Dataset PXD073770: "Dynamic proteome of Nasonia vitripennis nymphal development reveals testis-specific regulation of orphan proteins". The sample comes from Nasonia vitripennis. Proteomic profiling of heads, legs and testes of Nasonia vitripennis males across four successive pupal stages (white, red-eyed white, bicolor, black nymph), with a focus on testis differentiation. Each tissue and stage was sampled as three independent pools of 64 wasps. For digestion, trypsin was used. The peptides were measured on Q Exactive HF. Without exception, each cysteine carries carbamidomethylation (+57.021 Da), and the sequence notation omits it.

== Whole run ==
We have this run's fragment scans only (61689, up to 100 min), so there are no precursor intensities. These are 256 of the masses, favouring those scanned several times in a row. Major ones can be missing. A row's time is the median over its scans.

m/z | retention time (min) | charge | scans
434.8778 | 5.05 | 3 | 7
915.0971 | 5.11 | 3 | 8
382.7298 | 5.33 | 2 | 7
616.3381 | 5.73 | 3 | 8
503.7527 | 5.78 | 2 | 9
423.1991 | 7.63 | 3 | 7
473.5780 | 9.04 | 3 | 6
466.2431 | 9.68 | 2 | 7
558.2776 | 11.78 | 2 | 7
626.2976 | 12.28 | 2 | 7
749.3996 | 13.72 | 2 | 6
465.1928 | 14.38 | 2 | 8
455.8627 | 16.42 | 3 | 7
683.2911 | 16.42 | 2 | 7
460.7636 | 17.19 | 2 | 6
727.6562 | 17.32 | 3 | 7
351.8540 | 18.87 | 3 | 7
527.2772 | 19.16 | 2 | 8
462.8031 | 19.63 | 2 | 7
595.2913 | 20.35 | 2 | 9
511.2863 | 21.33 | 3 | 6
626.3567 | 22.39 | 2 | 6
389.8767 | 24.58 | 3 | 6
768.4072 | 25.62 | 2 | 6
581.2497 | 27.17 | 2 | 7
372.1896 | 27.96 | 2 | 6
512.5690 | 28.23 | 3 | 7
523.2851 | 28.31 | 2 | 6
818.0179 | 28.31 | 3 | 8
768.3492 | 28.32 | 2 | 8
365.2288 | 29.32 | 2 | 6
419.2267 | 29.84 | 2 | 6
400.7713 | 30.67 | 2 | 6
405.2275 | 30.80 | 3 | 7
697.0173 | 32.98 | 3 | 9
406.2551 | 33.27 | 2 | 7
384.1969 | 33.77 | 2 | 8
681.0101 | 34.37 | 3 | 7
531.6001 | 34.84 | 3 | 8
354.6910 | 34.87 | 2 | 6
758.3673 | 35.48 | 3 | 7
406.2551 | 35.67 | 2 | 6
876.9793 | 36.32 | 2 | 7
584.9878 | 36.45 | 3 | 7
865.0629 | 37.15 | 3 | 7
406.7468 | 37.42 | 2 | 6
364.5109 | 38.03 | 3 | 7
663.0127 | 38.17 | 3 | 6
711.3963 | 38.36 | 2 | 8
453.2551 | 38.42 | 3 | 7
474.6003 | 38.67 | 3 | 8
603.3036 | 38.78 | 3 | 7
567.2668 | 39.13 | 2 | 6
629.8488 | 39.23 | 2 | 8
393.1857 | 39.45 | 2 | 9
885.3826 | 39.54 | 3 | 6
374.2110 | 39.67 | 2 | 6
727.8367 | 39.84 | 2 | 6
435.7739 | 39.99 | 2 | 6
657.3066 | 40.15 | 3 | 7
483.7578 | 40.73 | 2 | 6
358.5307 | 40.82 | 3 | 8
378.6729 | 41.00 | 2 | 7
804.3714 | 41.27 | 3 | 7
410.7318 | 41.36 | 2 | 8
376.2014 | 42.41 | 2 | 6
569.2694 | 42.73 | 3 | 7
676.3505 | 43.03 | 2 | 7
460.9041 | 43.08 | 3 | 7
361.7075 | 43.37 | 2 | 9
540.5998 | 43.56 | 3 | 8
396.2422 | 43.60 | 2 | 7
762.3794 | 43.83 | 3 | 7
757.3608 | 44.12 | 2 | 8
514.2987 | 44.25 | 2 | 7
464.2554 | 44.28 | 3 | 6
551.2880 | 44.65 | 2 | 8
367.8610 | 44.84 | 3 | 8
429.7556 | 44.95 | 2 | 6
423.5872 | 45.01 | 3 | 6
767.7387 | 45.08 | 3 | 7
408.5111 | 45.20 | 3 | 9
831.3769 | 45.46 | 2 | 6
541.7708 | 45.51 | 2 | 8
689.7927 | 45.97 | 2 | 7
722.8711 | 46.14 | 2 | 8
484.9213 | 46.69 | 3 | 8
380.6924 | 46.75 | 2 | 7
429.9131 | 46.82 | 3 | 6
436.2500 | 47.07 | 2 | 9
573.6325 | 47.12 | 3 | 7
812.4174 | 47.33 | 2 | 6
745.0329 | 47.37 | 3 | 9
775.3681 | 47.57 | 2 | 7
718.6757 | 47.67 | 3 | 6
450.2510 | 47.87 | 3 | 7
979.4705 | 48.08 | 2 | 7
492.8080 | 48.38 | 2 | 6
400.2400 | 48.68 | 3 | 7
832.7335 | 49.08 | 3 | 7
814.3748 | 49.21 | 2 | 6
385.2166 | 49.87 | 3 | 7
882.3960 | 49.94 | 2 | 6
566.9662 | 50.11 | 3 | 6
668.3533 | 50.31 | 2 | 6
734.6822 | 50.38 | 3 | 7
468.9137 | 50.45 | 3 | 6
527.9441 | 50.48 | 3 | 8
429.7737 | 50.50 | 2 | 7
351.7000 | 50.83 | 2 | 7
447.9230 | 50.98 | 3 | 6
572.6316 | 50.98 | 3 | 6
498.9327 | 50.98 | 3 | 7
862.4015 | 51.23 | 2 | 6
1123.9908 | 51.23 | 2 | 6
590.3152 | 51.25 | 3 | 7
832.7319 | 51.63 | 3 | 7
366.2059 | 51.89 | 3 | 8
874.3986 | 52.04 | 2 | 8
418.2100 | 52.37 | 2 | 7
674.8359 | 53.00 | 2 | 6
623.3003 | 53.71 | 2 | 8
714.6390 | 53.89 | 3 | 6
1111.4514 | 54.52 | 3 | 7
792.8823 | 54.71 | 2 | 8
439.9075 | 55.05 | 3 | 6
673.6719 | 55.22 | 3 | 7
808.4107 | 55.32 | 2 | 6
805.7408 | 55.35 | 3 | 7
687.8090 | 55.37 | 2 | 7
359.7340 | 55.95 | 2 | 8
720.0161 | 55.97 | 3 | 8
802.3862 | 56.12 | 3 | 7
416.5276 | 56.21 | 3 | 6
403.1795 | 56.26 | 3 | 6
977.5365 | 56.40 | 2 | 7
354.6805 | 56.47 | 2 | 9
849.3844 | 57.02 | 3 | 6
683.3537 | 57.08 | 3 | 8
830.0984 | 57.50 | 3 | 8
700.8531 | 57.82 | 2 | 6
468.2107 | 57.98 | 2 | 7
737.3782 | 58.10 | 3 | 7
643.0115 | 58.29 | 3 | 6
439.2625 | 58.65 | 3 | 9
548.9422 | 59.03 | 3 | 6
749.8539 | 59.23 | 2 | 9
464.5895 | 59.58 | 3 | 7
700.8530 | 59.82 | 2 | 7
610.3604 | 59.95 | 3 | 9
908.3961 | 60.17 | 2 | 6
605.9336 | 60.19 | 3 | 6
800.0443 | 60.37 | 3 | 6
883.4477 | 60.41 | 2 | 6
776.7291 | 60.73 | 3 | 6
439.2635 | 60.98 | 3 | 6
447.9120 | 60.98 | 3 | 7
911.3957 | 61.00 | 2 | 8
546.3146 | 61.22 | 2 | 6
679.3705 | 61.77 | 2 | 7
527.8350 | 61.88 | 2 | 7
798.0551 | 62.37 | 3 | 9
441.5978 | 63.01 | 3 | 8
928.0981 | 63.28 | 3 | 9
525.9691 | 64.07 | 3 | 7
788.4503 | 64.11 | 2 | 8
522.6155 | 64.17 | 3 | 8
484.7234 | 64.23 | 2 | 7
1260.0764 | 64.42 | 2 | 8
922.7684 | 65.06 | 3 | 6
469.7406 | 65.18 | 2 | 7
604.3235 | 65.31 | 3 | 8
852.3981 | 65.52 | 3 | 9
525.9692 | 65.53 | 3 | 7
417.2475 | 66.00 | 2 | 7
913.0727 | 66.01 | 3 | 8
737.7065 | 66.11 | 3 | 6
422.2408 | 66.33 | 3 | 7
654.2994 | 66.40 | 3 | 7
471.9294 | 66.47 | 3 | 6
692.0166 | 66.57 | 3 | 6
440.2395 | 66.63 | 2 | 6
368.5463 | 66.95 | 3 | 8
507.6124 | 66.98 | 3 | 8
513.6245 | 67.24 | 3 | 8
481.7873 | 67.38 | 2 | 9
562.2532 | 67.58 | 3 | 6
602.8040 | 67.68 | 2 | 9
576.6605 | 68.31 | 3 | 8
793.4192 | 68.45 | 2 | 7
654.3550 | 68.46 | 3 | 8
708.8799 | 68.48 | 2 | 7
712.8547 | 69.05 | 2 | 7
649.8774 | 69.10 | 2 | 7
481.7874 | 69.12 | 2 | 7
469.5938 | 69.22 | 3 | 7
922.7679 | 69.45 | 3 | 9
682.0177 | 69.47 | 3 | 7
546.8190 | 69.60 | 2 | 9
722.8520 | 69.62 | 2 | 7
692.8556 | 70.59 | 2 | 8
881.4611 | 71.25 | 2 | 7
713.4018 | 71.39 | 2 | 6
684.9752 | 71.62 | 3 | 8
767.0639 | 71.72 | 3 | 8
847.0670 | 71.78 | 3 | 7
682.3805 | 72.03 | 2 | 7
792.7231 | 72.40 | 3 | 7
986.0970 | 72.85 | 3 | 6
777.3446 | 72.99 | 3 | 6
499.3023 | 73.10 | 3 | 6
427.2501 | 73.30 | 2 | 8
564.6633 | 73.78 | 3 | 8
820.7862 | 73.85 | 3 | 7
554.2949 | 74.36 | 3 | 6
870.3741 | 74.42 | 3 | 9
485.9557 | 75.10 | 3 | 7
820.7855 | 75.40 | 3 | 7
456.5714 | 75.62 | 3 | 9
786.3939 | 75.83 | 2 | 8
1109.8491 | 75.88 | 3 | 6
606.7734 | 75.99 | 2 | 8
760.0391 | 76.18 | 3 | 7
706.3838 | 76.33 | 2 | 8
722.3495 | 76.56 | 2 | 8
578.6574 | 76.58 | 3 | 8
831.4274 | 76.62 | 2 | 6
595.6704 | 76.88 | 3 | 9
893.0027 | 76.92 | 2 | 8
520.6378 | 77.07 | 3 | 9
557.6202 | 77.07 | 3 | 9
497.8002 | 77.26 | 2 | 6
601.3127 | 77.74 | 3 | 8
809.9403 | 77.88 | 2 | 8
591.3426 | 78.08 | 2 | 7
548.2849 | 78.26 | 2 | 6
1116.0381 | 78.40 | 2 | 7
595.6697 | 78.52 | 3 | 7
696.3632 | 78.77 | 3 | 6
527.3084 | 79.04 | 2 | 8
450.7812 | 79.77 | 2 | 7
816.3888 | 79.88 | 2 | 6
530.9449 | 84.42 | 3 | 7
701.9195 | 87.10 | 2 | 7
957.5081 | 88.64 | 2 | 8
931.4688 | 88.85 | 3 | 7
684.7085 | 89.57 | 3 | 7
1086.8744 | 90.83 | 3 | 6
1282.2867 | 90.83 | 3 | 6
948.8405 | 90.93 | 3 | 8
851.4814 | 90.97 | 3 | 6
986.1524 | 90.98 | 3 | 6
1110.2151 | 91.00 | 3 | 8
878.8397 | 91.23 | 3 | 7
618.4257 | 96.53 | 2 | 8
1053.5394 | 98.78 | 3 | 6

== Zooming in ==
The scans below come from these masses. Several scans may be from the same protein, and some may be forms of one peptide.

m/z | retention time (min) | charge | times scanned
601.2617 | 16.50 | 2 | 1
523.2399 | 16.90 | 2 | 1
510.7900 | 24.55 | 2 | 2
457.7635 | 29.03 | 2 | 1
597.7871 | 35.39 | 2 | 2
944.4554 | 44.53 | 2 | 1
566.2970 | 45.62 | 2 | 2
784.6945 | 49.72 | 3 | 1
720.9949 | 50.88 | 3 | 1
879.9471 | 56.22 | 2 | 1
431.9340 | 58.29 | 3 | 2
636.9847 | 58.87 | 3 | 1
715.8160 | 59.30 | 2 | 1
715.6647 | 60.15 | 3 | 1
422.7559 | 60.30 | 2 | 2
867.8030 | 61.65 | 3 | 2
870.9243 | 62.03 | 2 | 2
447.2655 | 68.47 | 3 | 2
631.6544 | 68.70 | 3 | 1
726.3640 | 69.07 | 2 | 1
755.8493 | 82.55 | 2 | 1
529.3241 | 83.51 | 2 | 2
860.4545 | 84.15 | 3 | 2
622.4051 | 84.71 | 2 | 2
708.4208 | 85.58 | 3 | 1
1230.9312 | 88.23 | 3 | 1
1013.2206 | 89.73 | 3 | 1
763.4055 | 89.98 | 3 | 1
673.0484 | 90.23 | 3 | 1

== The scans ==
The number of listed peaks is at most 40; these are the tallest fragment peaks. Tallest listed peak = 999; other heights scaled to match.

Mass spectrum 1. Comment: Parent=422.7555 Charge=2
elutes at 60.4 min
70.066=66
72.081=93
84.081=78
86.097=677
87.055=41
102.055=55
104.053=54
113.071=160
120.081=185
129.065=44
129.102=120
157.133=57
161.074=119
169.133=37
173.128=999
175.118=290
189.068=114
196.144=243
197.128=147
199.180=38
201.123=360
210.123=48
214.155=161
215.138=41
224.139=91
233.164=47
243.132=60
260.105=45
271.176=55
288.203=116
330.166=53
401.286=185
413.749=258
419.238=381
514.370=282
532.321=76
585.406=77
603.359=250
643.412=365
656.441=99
Top hit: GMAAILLR
Match probability: 99%
Lower-ranked matches: none
Protein: TOG domain-containing protein (100114314, A0A7M7G908)
Identified fragments: y(1) 175.118, y(2) 288.203, y(3) 401.286, y(4) 514.370, y(5) 585.406, y(6) 656.441, b(2) 189.068, b(3) 260.105, y(2)-NH3 271.176, a(2) 161.074, precursor-H2O++ 413.749, immonium L/I 86.097, immonium M 104.053

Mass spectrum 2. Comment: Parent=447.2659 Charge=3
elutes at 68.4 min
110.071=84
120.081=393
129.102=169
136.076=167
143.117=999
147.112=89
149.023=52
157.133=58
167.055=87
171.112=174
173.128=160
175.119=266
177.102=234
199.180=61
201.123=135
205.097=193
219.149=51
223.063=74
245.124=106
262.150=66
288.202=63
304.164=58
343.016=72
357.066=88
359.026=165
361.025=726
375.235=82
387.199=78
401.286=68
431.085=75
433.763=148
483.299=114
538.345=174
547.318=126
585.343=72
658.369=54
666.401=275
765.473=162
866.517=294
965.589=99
Top hit: GIGFVTVQHLLR
Match probability: 99%
Lower-ranked matches: none
Protein: 15-hydroxyprostaglandin dehydrogenase [NAD(+)] (103315740, A0A7M7H8T2)
Identified fragments: y(1) 175.119, y(2) 288.202, y(3) 401.286, y(4) 538.345, y(5) 666.401, y(6) 765.473, y(7) 866.517, y(7)++ 433.763, y(8) 965.589, y(8)++ 483.299, y(10)++ 585.343, b(2) 171.112, a(2) 143.117, VT-CO internal 173.128, GF-CO internal 177.102, VT internal 201.123, GF internal 205.097, GFV internal 304.164, immonium H 110.071, immonium F 120.081

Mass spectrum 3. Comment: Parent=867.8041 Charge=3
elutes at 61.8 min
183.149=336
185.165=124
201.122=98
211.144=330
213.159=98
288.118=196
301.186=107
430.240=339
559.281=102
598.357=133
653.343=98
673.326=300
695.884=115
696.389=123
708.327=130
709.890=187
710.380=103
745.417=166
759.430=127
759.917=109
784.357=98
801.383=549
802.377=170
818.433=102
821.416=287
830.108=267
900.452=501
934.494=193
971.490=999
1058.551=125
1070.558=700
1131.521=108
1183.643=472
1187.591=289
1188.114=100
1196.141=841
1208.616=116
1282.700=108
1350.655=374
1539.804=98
Top hit: IPPEGQAQLKEQVLVAVQNEPSAR
Match probability: 99%
Lower-ranked matches: none
Protein: TOG domain-containing protein (100114314, A0A7M7G908)
Identified fragments: y(4) 430.240, y(5) 559.281, y(6) 673.326, y(7) 801.383, y(8) 900.452, y(9) 971.490, y(10) 1070.558, y(11) 1183.643, y(12) 1282.700, y(14) 1539.804, y(22)++ 1196.141, y(23)+++ 830.108, b(2) 211.144, b(8) 821.416, b(9) 934.494, b(13)++ 709.890, y(7)-NH3 784.357, a(2) 183.149, VL-CO internal 185.165, VL internal 213.159

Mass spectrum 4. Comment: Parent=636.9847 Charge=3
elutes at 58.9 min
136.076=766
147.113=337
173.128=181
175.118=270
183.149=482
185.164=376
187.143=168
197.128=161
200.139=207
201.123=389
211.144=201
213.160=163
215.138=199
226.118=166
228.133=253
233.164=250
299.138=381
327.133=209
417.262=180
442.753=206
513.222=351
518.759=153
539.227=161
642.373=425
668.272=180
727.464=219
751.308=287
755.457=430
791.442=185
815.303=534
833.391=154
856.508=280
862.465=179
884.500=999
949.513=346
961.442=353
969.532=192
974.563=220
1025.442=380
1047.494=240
Top hit: FLRPQLEPIM(ox)EMCTK
Match probability: 98%
Lower-ranked matches: none
Protein: TOG domain-containing protein (100114314, A0A7M7G908)
Identified fragments: y(1) 147.113, y(4) 539.227, y(5) 668.272, y(6) 815.303, y(8) 1025.442, y(8)++ 513.222, b(3) 417.262, b(5) 642.373, b(6) 755.457, b(7) 884.500, b(7)++ 442.753, y(6)-CH4SO 751.308, y(8)-CH4SO 961.442, a(2) 233.164, a(6) 727.464, a(7) 856.508

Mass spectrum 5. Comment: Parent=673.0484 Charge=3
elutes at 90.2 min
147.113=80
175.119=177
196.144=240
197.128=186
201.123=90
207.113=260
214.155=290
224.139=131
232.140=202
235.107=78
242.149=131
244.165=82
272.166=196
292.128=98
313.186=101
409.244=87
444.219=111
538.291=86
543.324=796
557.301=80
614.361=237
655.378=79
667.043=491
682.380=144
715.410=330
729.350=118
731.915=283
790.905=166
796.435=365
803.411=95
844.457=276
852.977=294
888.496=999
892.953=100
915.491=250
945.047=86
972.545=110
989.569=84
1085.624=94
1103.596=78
Top hit: no peptide assigned

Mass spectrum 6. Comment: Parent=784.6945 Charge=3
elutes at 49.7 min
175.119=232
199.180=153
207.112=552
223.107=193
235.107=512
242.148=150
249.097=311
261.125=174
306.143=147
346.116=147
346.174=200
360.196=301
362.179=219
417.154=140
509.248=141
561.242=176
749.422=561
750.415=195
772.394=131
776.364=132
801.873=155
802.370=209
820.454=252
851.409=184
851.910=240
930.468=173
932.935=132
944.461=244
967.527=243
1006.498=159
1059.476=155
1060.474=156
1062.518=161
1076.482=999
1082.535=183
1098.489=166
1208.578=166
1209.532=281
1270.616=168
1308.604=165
Top hit: YAACNAVGQM(ox)STDFAPTFEKK
Match probability: 90%
Lower-ranked matches: none
Protein: TOG domain-containing protein (100114314, A0A7M7G908)
Identified fragments: y(6) 749.422, y(7) 820.454, y(8) 967.527, y(9) 1082.535, y(11) 1270.616, y(14)++ 801.873, y(15)++ 851.409, y(19)++ 1059.476, b(2) 235.107, b(3) 306.143, a(2) 207.112, ACN internal 346.116, PTF internal 346.174, AACN internal 417.154, y(14)++ iso1 802.370, y(15)++ iso1 851.910

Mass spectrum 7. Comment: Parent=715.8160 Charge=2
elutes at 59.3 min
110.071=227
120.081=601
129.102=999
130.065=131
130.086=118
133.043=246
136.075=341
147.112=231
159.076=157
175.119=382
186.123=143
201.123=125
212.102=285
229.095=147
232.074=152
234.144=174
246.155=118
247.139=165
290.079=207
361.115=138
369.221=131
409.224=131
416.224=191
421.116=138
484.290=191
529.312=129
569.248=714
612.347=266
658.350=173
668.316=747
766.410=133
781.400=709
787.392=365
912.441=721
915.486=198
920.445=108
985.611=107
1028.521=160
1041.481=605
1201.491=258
Top hit: ASACEMLVCYAR
Match probability: 99%
Lower-ranked matches: none
Protein: TOG domain-containing protein (100114314, A0A7M7G908)
Identified fragments: y(1) 175.119, y(2) 246.155, y(4) 569.248, y(5) 668.316, y(6) 781.400, y(7) 912.441, y(8) 1041.481, b(2) 159.076, b(3)-H2O 212.102, AC internal 232.074, CE internal 290.079, ACE internal 361.115, immonium C(cam) 133.043, immonium Y 136.075
Probably co-isolated: VRLDQPGFDSLKEELGPSR [z=3] - y(4) 416.224, b(4) 484.290, b(5) 612.347, y(6) 658.350, y(7) 787.392, y(8) 915.486

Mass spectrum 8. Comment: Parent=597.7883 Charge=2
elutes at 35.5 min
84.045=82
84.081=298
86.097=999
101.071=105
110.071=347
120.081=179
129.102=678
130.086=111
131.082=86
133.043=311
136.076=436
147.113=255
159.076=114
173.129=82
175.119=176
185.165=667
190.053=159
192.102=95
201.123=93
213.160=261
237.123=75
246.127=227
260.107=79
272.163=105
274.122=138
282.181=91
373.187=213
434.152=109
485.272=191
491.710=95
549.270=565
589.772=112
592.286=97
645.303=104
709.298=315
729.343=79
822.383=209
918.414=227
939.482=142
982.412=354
Top hit: IVCLCPGM(ox)TK
Match probability: 99%
Lower-ranked matches: none
Protein: 15-hydroxyprostaglandin dehydrogenase [NAD(+)] (103315740, A0A7M7H8T2)
Identified fragments: y(1) 147.113, y(5) 549.270, y(6) 709.298, y(7) 822.383, y(8) 982.412, y(8)++ 491.710, b(2) 213.160, b(3) 373.187, y(1)-H2O 129.102, y(1)-NH3 130.086, y(5)-CH4SO 485.272, y(6)-CH4SO 645.303, y(8)-CH4SO 918.414, a(2) 185.165, CL-CO internal 246.127, VC internal 260.107, CL internal 274.122, CLC internal 434.152, immonium K-NH3 84.081, immonium L/I 86.097, immonium C(cam) 133.043

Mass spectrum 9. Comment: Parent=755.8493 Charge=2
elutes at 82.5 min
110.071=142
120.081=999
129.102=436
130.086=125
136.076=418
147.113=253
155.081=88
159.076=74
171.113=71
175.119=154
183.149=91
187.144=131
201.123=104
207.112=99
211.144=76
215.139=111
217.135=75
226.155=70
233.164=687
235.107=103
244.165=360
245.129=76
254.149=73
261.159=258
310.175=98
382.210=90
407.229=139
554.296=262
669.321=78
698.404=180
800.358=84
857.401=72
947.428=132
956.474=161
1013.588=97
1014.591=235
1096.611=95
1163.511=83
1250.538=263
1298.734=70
Top hit: LFSSEFMDFYPK
Match probability: 99%
Lower-ranked matches: none
Protein: TOG domain-containing protein (100114314, A0A7M7G908)
Identified fragments: y(1) 147.113, y(2) 244.165, y(3) 407.229, y(4) 554.296, y(5) 669.321, y(6) 800.358, y(7) 947.428, y(9) 1163.511, y(10) 1250.538, b(2) 261.159, y(1)-H2O 129.102, y(1)-NH3 130.086, y(2)-H2O 226.155, a(2) 233.164, FS-CO internal 207.112, FS internal 235.107, immonium F 120.081, immonium Y 136.076

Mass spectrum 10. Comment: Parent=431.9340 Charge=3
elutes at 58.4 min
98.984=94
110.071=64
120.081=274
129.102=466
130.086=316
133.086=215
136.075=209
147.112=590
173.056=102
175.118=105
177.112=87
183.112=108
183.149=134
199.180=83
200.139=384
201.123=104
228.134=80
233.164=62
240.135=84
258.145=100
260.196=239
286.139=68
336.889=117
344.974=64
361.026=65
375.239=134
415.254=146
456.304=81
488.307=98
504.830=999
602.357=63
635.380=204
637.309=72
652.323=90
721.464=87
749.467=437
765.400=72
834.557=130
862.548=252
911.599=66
Top hit: DGIPSVRPVLLK
Match probability: 90%
Lower-ranked matches: none
Protein: pyridoxal 5'-phosphate synthase (A0A7M7QKI3)
Identified fragments: y(1) 147.112, y(2) 260.196, y(8) 911.599, y(8)++ 456.304, y(9)++ 504.830, y(9)+++ 336.889, b(2) 173.056, b(3) 286.139, y(1)-H2O 129.102, y(1)-NH3 130.086, a(3) 258.145

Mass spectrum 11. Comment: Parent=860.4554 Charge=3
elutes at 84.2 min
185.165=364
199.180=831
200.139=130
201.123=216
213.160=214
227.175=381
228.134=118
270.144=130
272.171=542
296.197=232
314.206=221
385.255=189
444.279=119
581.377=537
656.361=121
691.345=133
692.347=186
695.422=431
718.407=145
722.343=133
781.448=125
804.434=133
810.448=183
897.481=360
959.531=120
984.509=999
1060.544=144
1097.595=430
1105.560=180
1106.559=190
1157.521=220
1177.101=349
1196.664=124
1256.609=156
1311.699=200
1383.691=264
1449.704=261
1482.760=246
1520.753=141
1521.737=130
Top hit: LISFFAEAFNKDVISSDNPVLPR
Match probability: 99%
Lower-ranked matches: none
Protein: TOG domain-containing protein (100114314, A0A7M7G908)
Identified fragments: y(2) 272.171, y(3) 385.255, y(5) 581.377, y(6) 695.422, y(7) 810.448, y(8) 897.481, y(9) 984.509, y(10) 1097.595, y(11) 1196.664, y(12) 1311.699, y(21)++ 1177.101, b(2) 227.175, b(3) 314.206, b(12) 1383.691, b(12)++ 692.347, b(13) 1482.760, b(3)-H2O 296.197, a(2) 199.180, VI-CO internal 185.165, IS internal 201.123, VI internal 213.160

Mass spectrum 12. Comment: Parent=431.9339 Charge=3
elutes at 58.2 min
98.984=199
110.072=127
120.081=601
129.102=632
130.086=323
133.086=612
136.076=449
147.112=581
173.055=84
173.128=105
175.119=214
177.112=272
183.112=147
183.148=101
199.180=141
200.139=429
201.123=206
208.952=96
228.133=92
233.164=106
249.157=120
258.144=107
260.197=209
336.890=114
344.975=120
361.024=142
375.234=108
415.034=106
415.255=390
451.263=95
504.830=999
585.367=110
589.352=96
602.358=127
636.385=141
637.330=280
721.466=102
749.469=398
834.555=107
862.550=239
The same precursor as scan 10 and at about the same time. Shared peaks include that scan's b(2), y(1), y(2), y(9)++ and y(9)+++.
Top hit: DGIPSVRPVLLK
Match probability: 90%
Lower-ranked matches: none
Protein: pyridoxal 5'-phosphate synthase (A0A7M7QKI3)
Identified fragments: y(1) 147.112, y(2) 260.197, y(9)++ 504.830, y(9)+++ 336.890, b(2) 173.055, y(1)-H2O 129.102, y(1)-NH3 130.086, a(3) 258.144, PSVRPV internal 636.385

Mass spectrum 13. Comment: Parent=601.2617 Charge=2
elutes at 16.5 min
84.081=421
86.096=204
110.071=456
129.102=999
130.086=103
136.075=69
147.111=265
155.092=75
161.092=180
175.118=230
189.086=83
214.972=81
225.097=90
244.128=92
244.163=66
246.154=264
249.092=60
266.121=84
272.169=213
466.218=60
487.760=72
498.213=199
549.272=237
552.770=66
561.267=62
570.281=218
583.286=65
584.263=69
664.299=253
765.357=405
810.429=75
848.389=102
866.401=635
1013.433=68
Top hit: TSM(ox)TTDYNPR
Match probability: 99%
Lower-ranked matches: none
Protein: 15-hydroxyprostaglandin dehydrogenase [NAD(+)] (103315740, A0A7M7H8T2)
Identified fragments: y(1) 175.118, y(2) 272.169, y(4) 549.272, y(5) 664.299, y(6) 765.357, y(7) 866.401, y(8) 1013.433, b(2) 189.086, y(7)-H2O 848.389, y(8)-H2O++ 498.213, a(2) 161.092, immonium Y 136.075

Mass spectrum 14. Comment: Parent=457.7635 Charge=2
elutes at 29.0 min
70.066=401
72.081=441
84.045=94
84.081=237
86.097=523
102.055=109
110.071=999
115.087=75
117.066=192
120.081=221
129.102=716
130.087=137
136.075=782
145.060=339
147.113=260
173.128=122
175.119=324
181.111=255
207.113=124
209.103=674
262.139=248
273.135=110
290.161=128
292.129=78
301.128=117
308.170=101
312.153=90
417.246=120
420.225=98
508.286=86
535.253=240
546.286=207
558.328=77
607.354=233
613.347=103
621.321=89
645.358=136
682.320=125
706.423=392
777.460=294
Top hit: HAVVSFVR
Match probability: 99%
Lower-ranked matches: none
Protein: 15-hydroxyprostaglandin dehydrogenase [NAD(+)] (103315740, A0A7M7H8T2)
Identified fragments: y(1) 175.119, y(4) 508.286, y(5) 607.354, y(6) 706.423, y(7) 777.460, b(2) 209.103, b(3) 308.170, b(3)-H2O 290.161, a(2) 181.111, immonium V 72.081, immonium H 110.071, immonium F 120.081

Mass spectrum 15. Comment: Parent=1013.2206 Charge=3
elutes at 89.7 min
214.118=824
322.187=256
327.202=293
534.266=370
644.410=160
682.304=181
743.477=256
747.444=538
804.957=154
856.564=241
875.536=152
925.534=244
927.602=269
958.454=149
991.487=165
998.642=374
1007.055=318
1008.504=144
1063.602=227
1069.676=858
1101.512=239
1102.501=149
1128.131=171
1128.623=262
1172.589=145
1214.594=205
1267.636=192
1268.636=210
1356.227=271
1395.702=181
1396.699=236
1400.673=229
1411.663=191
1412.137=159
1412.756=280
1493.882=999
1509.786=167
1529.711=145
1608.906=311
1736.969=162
Top hit: NVINDNLELYLQDPNNVAAAIVEIVKR
Match probability: 99%
Lower-ranked matches: none
Protein: 15-hydroxyprostaglandin dehydrogenase [NAD(+)] (103315740, A0A7M7H8T2)
Identified fragments: y(5) 644.410, y(6) 743.477, y(7) 856.564, y(8) 927.602, y(9) 998.642, y(10) 1069.676, y(14) 1493.882, y(14)++ 747.444, y(15) 1608.906, y(15)++ 804.957, y(16) 1736.969, y(17)++ 925.534, y(18)++ 1007.055, y(19)++ 1063.602, y(20)++ 1128.131, y(24)++ 1356.227, y(25)++ 1412.756, b(2) 214.118, b(3) 327.202, b(9)-NH3 1008.504, y(20)++ iso1 1128.623

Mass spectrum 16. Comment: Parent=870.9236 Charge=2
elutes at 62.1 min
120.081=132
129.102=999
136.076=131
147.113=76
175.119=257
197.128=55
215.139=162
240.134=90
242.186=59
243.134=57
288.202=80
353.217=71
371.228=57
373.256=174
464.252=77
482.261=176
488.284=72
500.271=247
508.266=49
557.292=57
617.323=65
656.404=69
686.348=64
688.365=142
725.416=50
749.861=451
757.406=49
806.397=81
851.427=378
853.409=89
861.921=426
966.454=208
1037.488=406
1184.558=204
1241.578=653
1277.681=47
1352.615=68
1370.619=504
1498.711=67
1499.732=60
Top hit: ELKEGFADYAEDVVR
Match probability: 99%
Lower-ranked matches: none
Protein: TOG domain-containing protein (100114314, A0A7M7G908)
Identified fragments: y(1) 175.119, y(3) 373.256, y(4) 488.284, y(5) 617.323, y(6) 688.365, y(7) 851.427, y(8) 966.454, y(9) 1037.488, y(10) 1184.558, y(11) 1241.578, y(12) 1370.619, y(13) 1498.711, y(13)++ 749.861, y(14)++ 806.397, b(2) 243.134, b(3) 371.228, b(4) 500.271, b(5) 557.292, y(12)-H2O 1352.615, b(3)-H2O 353.217, b(4)-H2O 482.261, b(6)-H2O 686.348, a(2) 215.139, precursor-H2O++ 861.921, LK internal 242.186, immonium F 120.081, immonium Y 136.076

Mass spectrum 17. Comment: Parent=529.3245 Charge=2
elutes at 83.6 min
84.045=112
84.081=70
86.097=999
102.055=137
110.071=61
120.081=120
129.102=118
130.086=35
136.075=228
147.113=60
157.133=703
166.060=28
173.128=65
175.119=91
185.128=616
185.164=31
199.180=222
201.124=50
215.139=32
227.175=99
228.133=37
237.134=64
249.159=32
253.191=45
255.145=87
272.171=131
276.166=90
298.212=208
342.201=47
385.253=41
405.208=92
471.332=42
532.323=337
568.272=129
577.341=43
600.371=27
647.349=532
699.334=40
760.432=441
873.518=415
Top hit: AILLDFIPR
Match probability: 99%
Lower-ranked matches: none
Protein: 15-hydroxyprostaglandin dehydrogenase [NAD(+)] (103315740, A0A7M7H8T2)
Identified fragments: y(1) 175.119, y(2) 272.171, y(3) 385.253, y(4) 532.323, y(5) 647.349, y(6) 760.432, y(7) 873.518, b(2) 185.128, b(3) 298.212, y(2)-NH3 255.145, a(2) 157.133, IL-CO internal 199.180, IL internal 227.175, LLD internal 342.201, immonium L/I 86.097, immonium F 120.081

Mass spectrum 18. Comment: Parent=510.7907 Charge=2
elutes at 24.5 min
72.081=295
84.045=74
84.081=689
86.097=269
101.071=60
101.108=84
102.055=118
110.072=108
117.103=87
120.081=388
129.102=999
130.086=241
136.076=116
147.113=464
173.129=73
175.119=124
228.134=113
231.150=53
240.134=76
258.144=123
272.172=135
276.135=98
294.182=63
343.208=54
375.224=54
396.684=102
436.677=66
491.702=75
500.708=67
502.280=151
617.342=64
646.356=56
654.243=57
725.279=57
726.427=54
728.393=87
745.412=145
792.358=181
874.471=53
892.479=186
Top hit: KFQELVEK
Match probability: 99%
Lower-ranked matches: none
Protein: TOG domain-containing protein (100114314, A0A7M7G908)
Identified fragments: y(1) 147.113, y(3) 375.224, y(5) 617.342, y(7) 892.479, b(5) 646.356, b(7) 874.471, y(1)-H2O 129.102, y(1)-NH3 130.086, y(2)-H2O 258.144, b(6)-NH3 728.393, a(1) 101.108, precursor-NH3++ 502.280, FQ internal 276.135, immonium V 72.081, immonium E-H2O 84.045, immonium K-NH3 84.081, immonium L/I 86.097, immonium Q 101.071, immonium E 102.055, immonium F 120.081

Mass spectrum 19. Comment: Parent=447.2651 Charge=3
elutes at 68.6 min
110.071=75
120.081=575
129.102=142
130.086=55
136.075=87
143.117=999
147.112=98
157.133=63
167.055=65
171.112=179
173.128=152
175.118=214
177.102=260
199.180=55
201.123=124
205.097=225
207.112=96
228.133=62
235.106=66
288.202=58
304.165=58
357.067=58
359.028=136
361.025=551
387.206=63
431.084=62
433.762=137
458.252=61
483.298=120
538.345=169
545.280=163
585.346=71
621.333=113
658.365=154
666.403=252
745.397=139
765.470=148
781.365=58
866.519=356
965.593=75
Same precursor as scan 2 and at about the same time. The peaks in common include scan 2's y(4), y(5), y(6), y(7), y(7)++, y(8), y(8)++ and y(10)++.
Top hit: GIGFVTVQHLLR
Match probability: 99%
Lower-ranked matches: none
Protein: 15-hydroxyprostaglandin dehydrogenase [NAD(+)] (103315740, A0A7M7H8T2)
Identified fragments: y(1) 175.118, y(2) 288.202, y(4) 538.345, y(5) 666.403, y(6) 765.470, y(7) 866.519, y(7)++ 433.762, y(8) 965.593, y(8)++ 483.298, y(10)++ 585.346, b(2) 171.112, b(3) 228.133, a(2) 143.117, VT-CO internal 173.128, GF-CO internal 177.102, VT internal 201.123, GF internal 205.097, GFV internal 304.165, immonium H 110.071, immonium F 120.081

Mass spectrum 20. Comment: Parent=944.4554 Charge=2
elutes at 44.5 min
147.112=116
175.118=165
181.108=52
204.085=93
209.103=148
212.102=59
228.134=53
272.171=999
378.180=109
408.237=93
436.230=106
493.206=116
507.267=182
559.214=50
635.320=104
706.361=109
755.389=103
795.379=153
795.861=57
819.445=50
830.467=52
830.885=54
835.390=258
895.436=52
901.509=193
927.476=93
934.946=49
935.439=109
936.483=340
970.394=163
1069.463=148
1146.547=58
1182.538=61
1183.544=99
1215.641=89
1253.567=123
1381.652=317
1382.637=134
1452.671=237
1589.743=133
Top hit: VQAHAGAALVNFSEDCAK
Match probability: 99%
Lower-ranked matches: none
Protein: TOG domain-containing protein (100114314, A0A7M7G908)
Identified fragments: y(1) 147.112, y(3) 378.180, y(4) 493.206, y(8) 970.394, y(9) 1069.463, y(10) 1182.538, y(11) 1253.567, y(13) 1381.652, y(14) 1452.671, y(15) 1589.743, y(15)++ 795.379, y(16)++ 830.885, b(2) 228.134, b(4) 436.230, b(5) 507.267, b(7) 635.320, b(8) 706.361, b(9) 819.445, a(4) 408.237, precursor-H2O++ 935.439, AH-CO internal 181.108, AH internal 209.103

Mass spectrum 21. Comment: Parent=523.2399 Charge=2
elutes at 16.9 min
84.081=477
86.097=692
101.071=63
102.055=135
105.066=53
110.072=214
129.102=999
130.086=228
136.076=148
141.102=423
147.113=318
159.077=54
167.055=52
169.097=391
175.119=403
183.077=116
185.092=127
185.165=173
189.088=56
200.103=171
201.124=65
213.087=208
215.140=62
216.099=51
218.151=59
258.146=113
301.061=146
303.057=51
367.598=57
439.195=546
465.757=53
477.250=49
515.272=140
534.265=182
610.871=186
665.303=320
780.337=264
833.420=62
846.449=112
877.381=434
Top hit: PAPDMSANSR
Match probability: 99%
Lower-ranked matches: none
Protein: Importin subunit alpha (A0A7M7IPT5)
Identified fragments: y(1) 175.119, y(5) 534.265, y(6) 665.303, y(7) 780.337, y(8) 877.381, y(8)++ 439.195, b(2) 169.097, a(2) 141.102

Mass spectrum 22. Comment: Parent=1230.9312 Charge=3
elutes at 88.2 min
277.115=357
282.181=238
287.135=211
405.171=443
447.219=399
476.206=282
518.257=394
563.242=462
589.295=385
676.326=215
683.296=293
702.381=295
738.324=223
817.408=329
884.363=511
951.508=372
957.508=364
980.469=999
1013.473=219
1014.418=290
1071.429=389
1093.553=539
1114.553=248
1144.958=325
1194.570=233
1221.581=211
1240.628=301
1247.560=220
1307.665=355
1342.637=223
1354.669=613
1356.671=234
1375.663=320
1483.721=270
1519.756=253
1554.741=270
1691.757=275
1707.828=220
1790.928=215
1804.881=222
Top hit: QIQSNESMFQACIAVLSSEQQLALHEALSAQSGN as its M+1 isotope
Match probability: 40%
Lower-ranked matches: QIQSN(deam)ESMFQACIAVLSSEQQLALHEALSAQSGN (10%)
Either deamidation, or the instrument picked a heavier isotope.
Protein: TOG domain-containing protein (100114314, A0A7M7G908), if the peptide is right
Identified fragments (top candidate): y(3) 277.115, y(4) 405.171, y(5) 476.206, y(6) 563.242, y(7) 676.326, y(10) 1013.473, b(6)-NH3 683.296, SAQ internal 287.135

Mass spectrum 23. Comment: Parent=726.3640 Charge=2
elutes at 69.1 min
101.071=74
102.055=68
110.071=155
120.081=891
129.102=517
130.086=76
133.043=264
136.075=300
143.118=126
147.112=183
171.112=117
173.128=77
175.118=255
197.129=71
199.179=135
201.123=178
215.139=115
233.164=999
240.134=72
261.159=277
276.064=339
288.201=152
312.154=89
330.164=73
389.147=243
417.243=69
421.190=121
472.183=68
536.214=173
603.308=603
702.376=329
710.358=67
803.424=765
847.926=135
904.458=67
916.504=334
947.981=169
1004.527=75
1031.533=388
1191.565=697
Top hit: FICDITVGEELR
Match probability: 99%
Lower-ranked matches: none
Protein: TOG domain-containing protein (100114314, A0A7M7G908)
Identified fragments: y(1) 175.118, y(2) 288.201, y(3) 417.243, y(5) 603.308, y(6) 702.376, y(7) 803.424, y(8) 916.504, y(9) 1031.533, y(10) 1191.565, b(2) 261.159, b(3) 421.190, b(4) 536.214, a(2) 233.164, TV-CO internal 173.128, IT-H2O internal 197.129, TV internal 201.123, IT internal 215.139, CD internal 276.064, DIT-H2O internal 312.154, DIT internal 330.164, ICD internal 389.147, immonium E 102.055, immonium F 120.081, immonium C(cam) 133.043

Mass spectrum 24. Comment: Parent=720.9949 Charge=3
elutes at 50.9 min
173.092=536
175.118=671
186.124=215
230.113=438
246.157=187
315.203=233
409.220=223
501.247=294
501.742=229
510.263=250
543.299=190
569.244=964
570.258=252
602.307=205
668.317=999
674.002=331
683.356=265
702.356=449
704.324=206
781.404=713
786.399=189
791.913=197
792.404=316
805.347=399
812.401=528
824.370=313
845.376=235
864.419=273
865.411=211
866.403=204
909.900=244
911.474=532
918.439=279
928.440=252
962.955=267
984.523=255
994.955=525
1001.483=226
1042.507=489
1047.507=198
Against scan 7, the neutral mass is about 730.35 Da heavier. Recurring here: that scan's y(1), y(2), y(4), y(5) and y(6).
Top hit: TAGLEDKASACEM(ox)LVCYAR
Match probability: 99%
Lower-ranked matches: none
Protein: TOG domain-containing protein (100114314, A0A7M7G908)
Identified fragments: y(1) 175.118, y(2) 246.157, y(3) 409.220, y(4) 569.244, y(5) 668.317, y(6) 781.404, y(7) 928.440, y(14)++ 845.376, y(15)++ 909.900, y(17)++ 994.955, b(2) 173.092, b(3) 230.113, b(8) 786.399, y(17)-CH4SO++ 962.955

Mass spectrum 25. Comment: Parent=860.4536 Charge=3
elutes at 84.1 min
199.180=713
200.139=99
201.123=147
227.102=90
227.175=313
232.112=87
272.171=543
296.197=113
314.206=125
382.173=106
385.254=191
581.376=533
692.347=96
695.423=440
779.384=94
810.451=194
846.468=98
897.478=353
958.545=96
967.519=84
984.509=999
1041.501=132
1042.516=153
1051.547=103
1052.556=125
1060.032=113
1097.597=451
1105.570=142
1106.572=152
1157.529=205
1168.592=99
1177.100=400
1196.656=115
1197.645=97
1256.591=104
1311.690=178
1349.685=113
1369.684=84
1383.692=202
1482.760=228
Same precursor as scan 11 and at about the same time. Shared peaks include that scan's y(6), y(7), y(8), y(9), y(10), y(11), y(12) and y(21)++.
Top hit: LISFFAEAFNKDVISSDNPVLPR
Match probability: 99%
Lower-ranked matches: none
Protein: TOG domain-containing protein (100114314, A0A7M7G908)
Identified fragments: y(2) 272.171, y(3) 385.254, y(5) 581.376, y(6) 695.423, y(7) 810.451, y(8) 897.478, y(9) 984.509, y(10) 1097.597, y(11) 1196.656, y(12) 1311.690, y(21)++ 1177.100, b(2) 227.175, b(3) 314.206, b(12) 1383.692, b(12)++ 692.347, b(13) 1482.760, b(3)-H2O 296.197, a(2) 199.180, IS internal 201.123, SFF internal 382.173

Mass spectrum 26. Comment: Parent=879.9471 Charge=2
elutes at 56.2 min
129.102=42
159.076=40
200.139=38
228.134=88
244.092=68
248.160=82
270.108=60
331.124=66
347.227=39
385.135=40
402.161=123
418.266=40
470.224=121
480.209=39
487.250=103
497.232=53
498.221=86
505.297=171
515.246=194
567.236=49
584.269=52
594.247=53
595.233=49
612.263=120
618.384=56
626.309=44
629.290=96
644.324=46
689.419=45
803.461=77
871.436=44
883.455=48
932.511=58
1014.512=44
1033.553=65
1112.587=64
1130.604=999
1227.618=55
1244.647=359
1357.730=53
Top hit: ASENLNPTENAISAVTK
Match probability: 99%
Lower-ranked matches: none
Protein: TOG domain-containing protein (100114314, A0A7M7G908)
Identified fragments: y(2) 248.160, y(3) 347.227, y(4) 418.266, y(5) 505.297, y(6) 618.384, y(7) 689.419, y(8) 803.461, y(9) 932.511, y(10) 1033.553, y(11) 1130.604, y(12) 1244.647, y(13) 1357.730, b(2) 159.076, b(4) 402.161, b(5) 515.246, b(6) 629.290, y(1)-H2O 129.102, y(11)-H2O 1112.587, y(12)-NH3 1227.618, b(3)-H2O 270.108, b(4)-NH3 385.135, b(5)-H2O 497.232, b(5)-NH3 498.221, b(6)-NH3 612.263, a(5) 487.250, precursor-NH3++ 871.436, NL-CO internal 200.139, NL internal 228.134, EN internal 244.092, SEN internal 331.124

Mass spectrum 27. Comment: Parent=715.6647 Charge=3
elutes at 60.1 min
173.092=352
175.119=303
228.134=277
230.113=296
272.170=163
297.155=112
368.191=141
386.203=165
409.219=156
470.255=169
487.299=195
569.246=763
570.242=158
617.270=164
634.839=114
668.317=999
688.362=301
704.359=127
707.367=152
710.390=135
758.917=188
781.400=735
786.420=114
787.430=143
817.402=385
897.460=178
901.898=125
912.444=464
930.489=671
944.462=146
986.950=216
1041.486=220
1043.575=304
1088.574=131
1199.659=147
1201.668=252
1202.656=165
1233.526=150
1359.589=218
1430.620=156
Compared with scan 24, the neutral mass is about 15.99 Da lighter. The peaks in common include scan 24's b(2), b(3), y(1), y(3), y(4), y(5) and y(6). Shifted by that mass, divided by the ion's charge: that scan's y(7) to 912.444, y(15)++ to 901.898, y(17)++ to 986.950.
Top hit: TAGLEDKASACEMLVCYAR
Match probability: 99%
Lower-ranked matches: none
Protein: TOG domain-containing protein (100114314, A0A7M7G908)
Identified fragments: y(1) 175.119, y(3) 409.219, y(4) 569.246, y(5) 668.317, y(6) 781.400, y(7) 912.444, y(8) 1041.486, y(11) 1359.589, y(12) 1430.620, y(15)++ 901.898, y(17)++ 986.950, b(2) 173.092, b(3) 230.113, b(10) 944.462, b(12) 1233.526, b(12)++ 617.270

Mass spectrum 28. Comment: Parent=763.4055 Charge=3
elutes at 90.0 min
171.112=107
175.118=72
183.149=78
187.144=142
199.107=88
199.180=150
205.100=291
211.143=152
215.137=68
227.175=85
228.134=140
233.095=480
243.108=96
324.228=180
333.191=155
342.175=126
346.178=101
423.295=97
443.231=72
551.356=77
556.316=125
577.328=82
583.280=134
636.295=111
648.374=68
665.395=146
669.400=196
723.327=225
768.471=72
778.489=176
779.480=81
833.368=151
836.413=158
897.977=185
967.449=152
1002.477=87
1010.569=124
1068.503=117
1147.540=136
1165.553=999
Top hit: TMLPLIVQNIPTMLSSTDWK
Match probability: 99%
Lower-ranked matches: none
Protein: TOG domain-containing protein (100114314, A0A7M7G908)
Identified fragments: y(2) 333.191, y(5) 636.295, y(6) 723.327, y(7) 836.413, y(8) 967.449, y(9) 1068.503, y(10) 1165.553, y(10)++ 583.280, b(2) 233.095, b(3) 346.178, b(4) 443.231, b(5) 556.316, b(6) 669.400, b(7) 768.471, b(9) 1010.569, y(10)-H2O 1147.540, a(2) 205.100, PT-CO internal 171.112, LP-CO internal 183.149, PT internal 199.107, LI-CO internal 199.180, LP internal 211.143, LI internal 227.175, VQ internal 228.134, QN internal 243.108, LPL internal 324.228, VQN internal 342.175, PLIV internal 423.295, PLIVQ internal 551.356, PLIVQN internal 665.395

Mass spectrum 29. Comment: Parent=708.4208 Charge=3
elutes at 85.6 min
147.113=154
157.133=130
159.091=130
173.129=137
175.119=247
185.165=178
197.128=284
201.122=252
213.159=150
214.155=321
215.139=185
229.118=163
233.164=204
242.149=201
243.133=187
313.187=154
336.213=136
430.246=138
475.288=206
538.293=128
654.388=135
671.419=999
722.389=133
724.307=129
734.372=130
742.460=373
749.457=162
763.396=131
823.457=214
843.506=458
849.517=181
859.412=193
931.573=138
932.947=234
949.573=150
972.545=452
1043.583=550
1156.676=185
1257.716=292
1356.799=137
Top hit: QLALEVIVTLAETAPATVRK
Match probability: 99%
Lower-ranked matches: none
Protein: TOG domain-containing protein (100114314, A0A7M7G908)
Identified fragments: y(1) 147.113, y(6) 671.419, y(6)++ 336.213, y(7) 742.460, y(8) 843.506, y(9) 972.545, y(10) 1043.583, y(11) 1156.676, y(12) 1257.716, y(13) 1356.799, b(2) 242.149, b(3) 313.187, b(6) 654.388, b(5)-NH3 538.293, b(7)-H2O 749.457, b(8)-NH3 849.517, b(9)-H2O 949.573, a(2) 214.155, VT-CO internal 173.129, VI-CO internal 185.165, TL-H2O internal 197.128, VT internal 201.122, VI internal 213.159, TL internal 215.139, EV internal 229.118, LE internal 243.133

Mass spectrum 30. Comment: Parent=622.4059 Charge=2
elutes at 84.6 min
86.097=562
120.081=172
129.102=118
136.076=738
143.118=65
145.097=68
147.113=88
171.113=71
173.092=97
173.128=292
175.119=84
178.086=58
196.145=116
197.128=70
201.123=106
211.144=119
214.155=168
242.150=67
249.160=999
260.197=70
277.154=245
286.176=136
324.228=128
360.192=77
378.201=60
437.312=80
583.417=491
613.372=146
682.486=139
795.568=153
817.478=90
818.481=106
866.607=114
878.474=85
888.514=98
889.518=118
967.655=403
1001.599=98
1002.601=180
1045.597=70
Top hit: YITALVPLILK
Match probability: 99%
Lower-ranked matches: none
Protein: TOG domain-containing protein (100114314, A0A7M7G908)
Identified fragments: y(1) 147.113, y(2) 260.197, y(5) 583.417, y(6) 682.486, y(7) 795.568, y(8) 866.607, y(9) 967.655, b(2) 277.154, b(3) 378.201, y(1)-H2O 129.102, b(3)-H2O 360.192, a(2) 249.160, TA-CO internal 145.097, TA internal 173.092, VP internal 197.128, PL internal 211.144, ITA internal 286.176, PLI internal 324.228, PLIL internal 437.312, immonium L/I 86.097, immonium Y 136.076

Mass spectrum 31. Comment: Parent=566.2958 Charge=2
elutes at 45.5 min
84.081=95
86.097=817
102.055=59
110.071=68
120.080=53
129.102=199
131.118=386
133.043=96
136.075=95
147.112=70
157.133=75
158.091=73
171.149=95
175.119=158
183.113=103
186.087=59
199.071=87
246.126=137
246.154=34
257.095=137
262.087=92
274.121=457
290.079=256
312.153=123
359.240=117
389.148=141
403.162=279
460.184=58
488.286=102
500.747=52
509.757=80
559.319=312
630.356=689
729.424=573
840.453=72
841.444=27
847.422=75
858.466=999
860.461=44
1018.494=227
Top hit: ICEVAAELAR
Match probability: 99%
Lower-ranked matches: none
Protein: TOG domain-containing protein (100114314, A0A7M7G908)
Identified fragments: y(1) 175.119, y(2) 246.154, y(3) 359.240, y(4) 488.286, y(5) 559.319, y(6) 630.356, y(7) 729.424, y(8) 858.466, y(9) 1018.494, y(9)++ 509.757, b(2) 274.121, b(3) 403.162, y(1)-NH3 158.091, y(8)-H2O 840.453, y(8)-NH3 841.444, y(9)-H2O++ 500.747, a(2) 246.126, CE-CO internal 262.087, CE internal 290.079, CEV internal 389.148, CEVA internal 460.184, immonium L/I 86.097, immonium E 102.055, immonium C(cam) 133.043

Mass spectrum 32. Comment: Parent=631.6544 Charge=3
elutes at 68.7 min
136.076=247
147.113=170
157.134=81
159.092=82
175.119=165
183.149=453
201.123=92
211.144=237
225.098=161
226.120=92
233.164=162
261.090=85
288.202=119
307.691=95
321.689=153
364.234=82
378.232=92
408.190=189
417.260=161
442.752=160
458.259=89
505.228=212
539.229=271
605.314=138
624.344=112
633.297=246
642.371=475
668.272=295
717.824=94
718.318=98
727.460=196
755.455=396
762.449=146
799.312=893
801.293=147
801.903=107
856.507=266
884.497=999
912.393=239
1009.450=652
Against scan 4, the neutral mass is about 15.99 Da lighter. Shared peaks include scan 4's b(3), b(5), b(6), b(7), b(7)++, y(1), y(4) and y(5). Moved by the same mass, divided by the ion's charge: that scan's y(6) to 799.312, y(8) to 1009.450, y(8)++ to 505.228.
Top hit: FLRPQLEPIMEMCTK
Match probability: 99%
Lower-ranked matches: none
Protein: TOG domain-containing protein (100114314, A0A7M7G908)
Identified fragments: y(1) 147.113, y(3) 408.190, y(4) 539.229, y(5) 668.272, y(6) 799.312, y(7) 912.393, y(8) 1009.450, y(8)++ 505.228, b(3) 417.260, b(5) 642.371, b(5)++ 321.689, b(6) 755.455, b(6)++ 378.232, b(7) 884.497, b(7)++ 442.752, a(2) 233.164, a(6) 727.460, a(7) 856.507, PI-CO internal 183.149, PI internal 211.144, ME internal 261.090

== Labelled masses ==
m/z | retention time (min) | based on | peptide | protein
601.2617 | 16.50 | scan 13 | TSM(ox)TTDYNPR | 15-hydroxyprostaglandin dehydrogenase [NAD(+)] (A0A7M7H8T2)
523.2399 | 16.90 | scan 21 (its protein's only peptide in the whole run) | PAPDMSANSR | Importin subunit alpha (A0A7M7IPT5) (rests on one peptide)
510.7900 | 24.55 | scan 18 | KFQELVEK | TOG domain-containing protein (A0A7M7G908)
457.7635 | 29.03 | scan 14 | HAVVSFVR | 15-hydroxyprostaglandin dehydrogenase [NAD(+)] (A0A7M7H8T2)
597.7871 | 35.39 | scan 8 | IVCLCPGM(ox)TK | 15-hydroxyprostaglandin dehydrogenase [NAD(+)] (A0A7M7H8T2)
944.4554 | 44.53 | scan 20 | VQAHAGAALVNFSEDCAK | TOG domain-containing protein (A0A7M7G908)
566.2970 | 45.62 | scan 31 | ICEVAAELAR | TOG domain-containing protein (A0A7M7G908)
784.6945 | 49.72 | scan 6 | YAACNAVGQM(ox)STDFAPTFEKK | TOG domain-containing protein (A0A7M7G908)
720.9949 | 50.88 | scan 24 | TAGLEDKASACEM(ox)LVCYAR | TOG domain-containing protein (A0A7M7G908)
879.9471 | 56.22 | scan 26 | ASENLNPTENAISAVTK | TOG domain-containing protein (A0A7M7G908)
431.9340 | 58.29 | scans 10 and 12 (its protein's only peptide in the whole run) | DGIPSVRPVLLK | pyridoxal 5'-phosphate synthase (A0A7M7QKI3) (rests on one peptide)
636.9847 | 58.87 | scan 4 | FLRPQLEPIM(ox)EMCTK | TOG domain-containing protein (A0A7M7G908)
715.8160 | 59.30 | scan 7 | ASACEMLVCYAR | TOG domain-containing protein (A0A7M7G908)
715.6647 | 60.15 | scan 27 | TAGLEDKASACEMLVCYAR | TOG domain-containing protein (A0A7M7G908)
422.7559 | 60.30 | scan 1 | GMAAILLR | TOG domain-containing protein (A0A7M7G908)
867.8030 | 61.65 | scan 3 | IPPEGQAQLKEQVLVAVQNEPSAR | TOG domain-containing protein (A0A7M7G908)
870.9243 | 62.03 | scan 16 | ELKEGFADYAEDVVR | TOG domain-containing protein (A0A7M7G908)
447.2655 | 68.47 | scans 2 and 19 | GIGFVTVQHLLR | 15-hydroxyprostaglandin dehydrogenase [NAD(+)] (A0A7M7H8T2)
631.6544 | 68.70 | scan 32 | FLRPQLEPIMEMCTK | TOG domain-containing protein (A0A7M7G908)
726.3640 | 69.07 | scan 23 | FICDITVGEELR | TOG domain-containing protein (A0A7M7G908)
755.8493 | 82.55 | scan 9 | LFSSEFMDFYPK | TOG domain-containing protein (A0A7M7G908)
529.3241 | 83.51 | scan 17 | AILLDFIPR | 15-hydroxyprostaglandin dehydrogenase [NAD(+)] (A0A7M7H8T2)
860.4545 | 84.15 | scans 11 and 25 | LISFFAEAFNKDVISSDNPVLPR | TOG domain-containing protein (A0A7M7G908)
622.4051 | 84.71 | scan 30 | YITALVPLILK | TOG domain-containing protein (A0A7M7G908)
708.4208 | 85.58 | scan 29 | QLALEVIVTLAETAPATVRK | TOG domain-containing protein (A0A7M7G908)
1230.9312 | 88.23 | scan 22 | QIQSNESMFQACIAVLSSEQQLALHEALSAQSGN as its M+1 isotope (only a guess) | TOG domain-containing protein (A0A7M7G908), if the peptide is right
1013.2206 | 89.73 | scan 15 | NVINDNLELYLQDPNNVAAAIVEIVKR | 15-hydroxyprostaglandin dehydrogenase [NAD(+)] (A0A7M7H8T2)
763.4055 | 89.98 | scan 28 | TMLPLIVQNIPTMLSSTDWK | TOG domain-containing protein (A0A7M7G908)
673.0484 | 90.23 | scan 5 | unlabelled | -

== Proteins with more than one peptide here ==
- Scans 1, 3, 4, 6, 7, 9, 11, 16, 18, 20, 23, 24, 25, 26, 27, 28, 29, 30, 31 and 32: 17 peptides of TOG domain-containing protein (100114314, A0A7M7G908). These scans cover residues 45-64, 66-101, 106-115, 248-262, 275-294, 299-309, 353-372, 416-436, 457-474, 495-502, 668-701, 958-974 and 1034-1056 of its 1096 residues. Scan 22 may belong here too.
- Scans 2, 8, 13, 14, 15, 17 and 19: 6 peptides of 15-hydroxyprostaglandin dehydrogenase [NAD(+)] (103315740, A0A7M7H8T2). These scans cover residues 16-27, 160-167 and 180-235 of its 266 residues.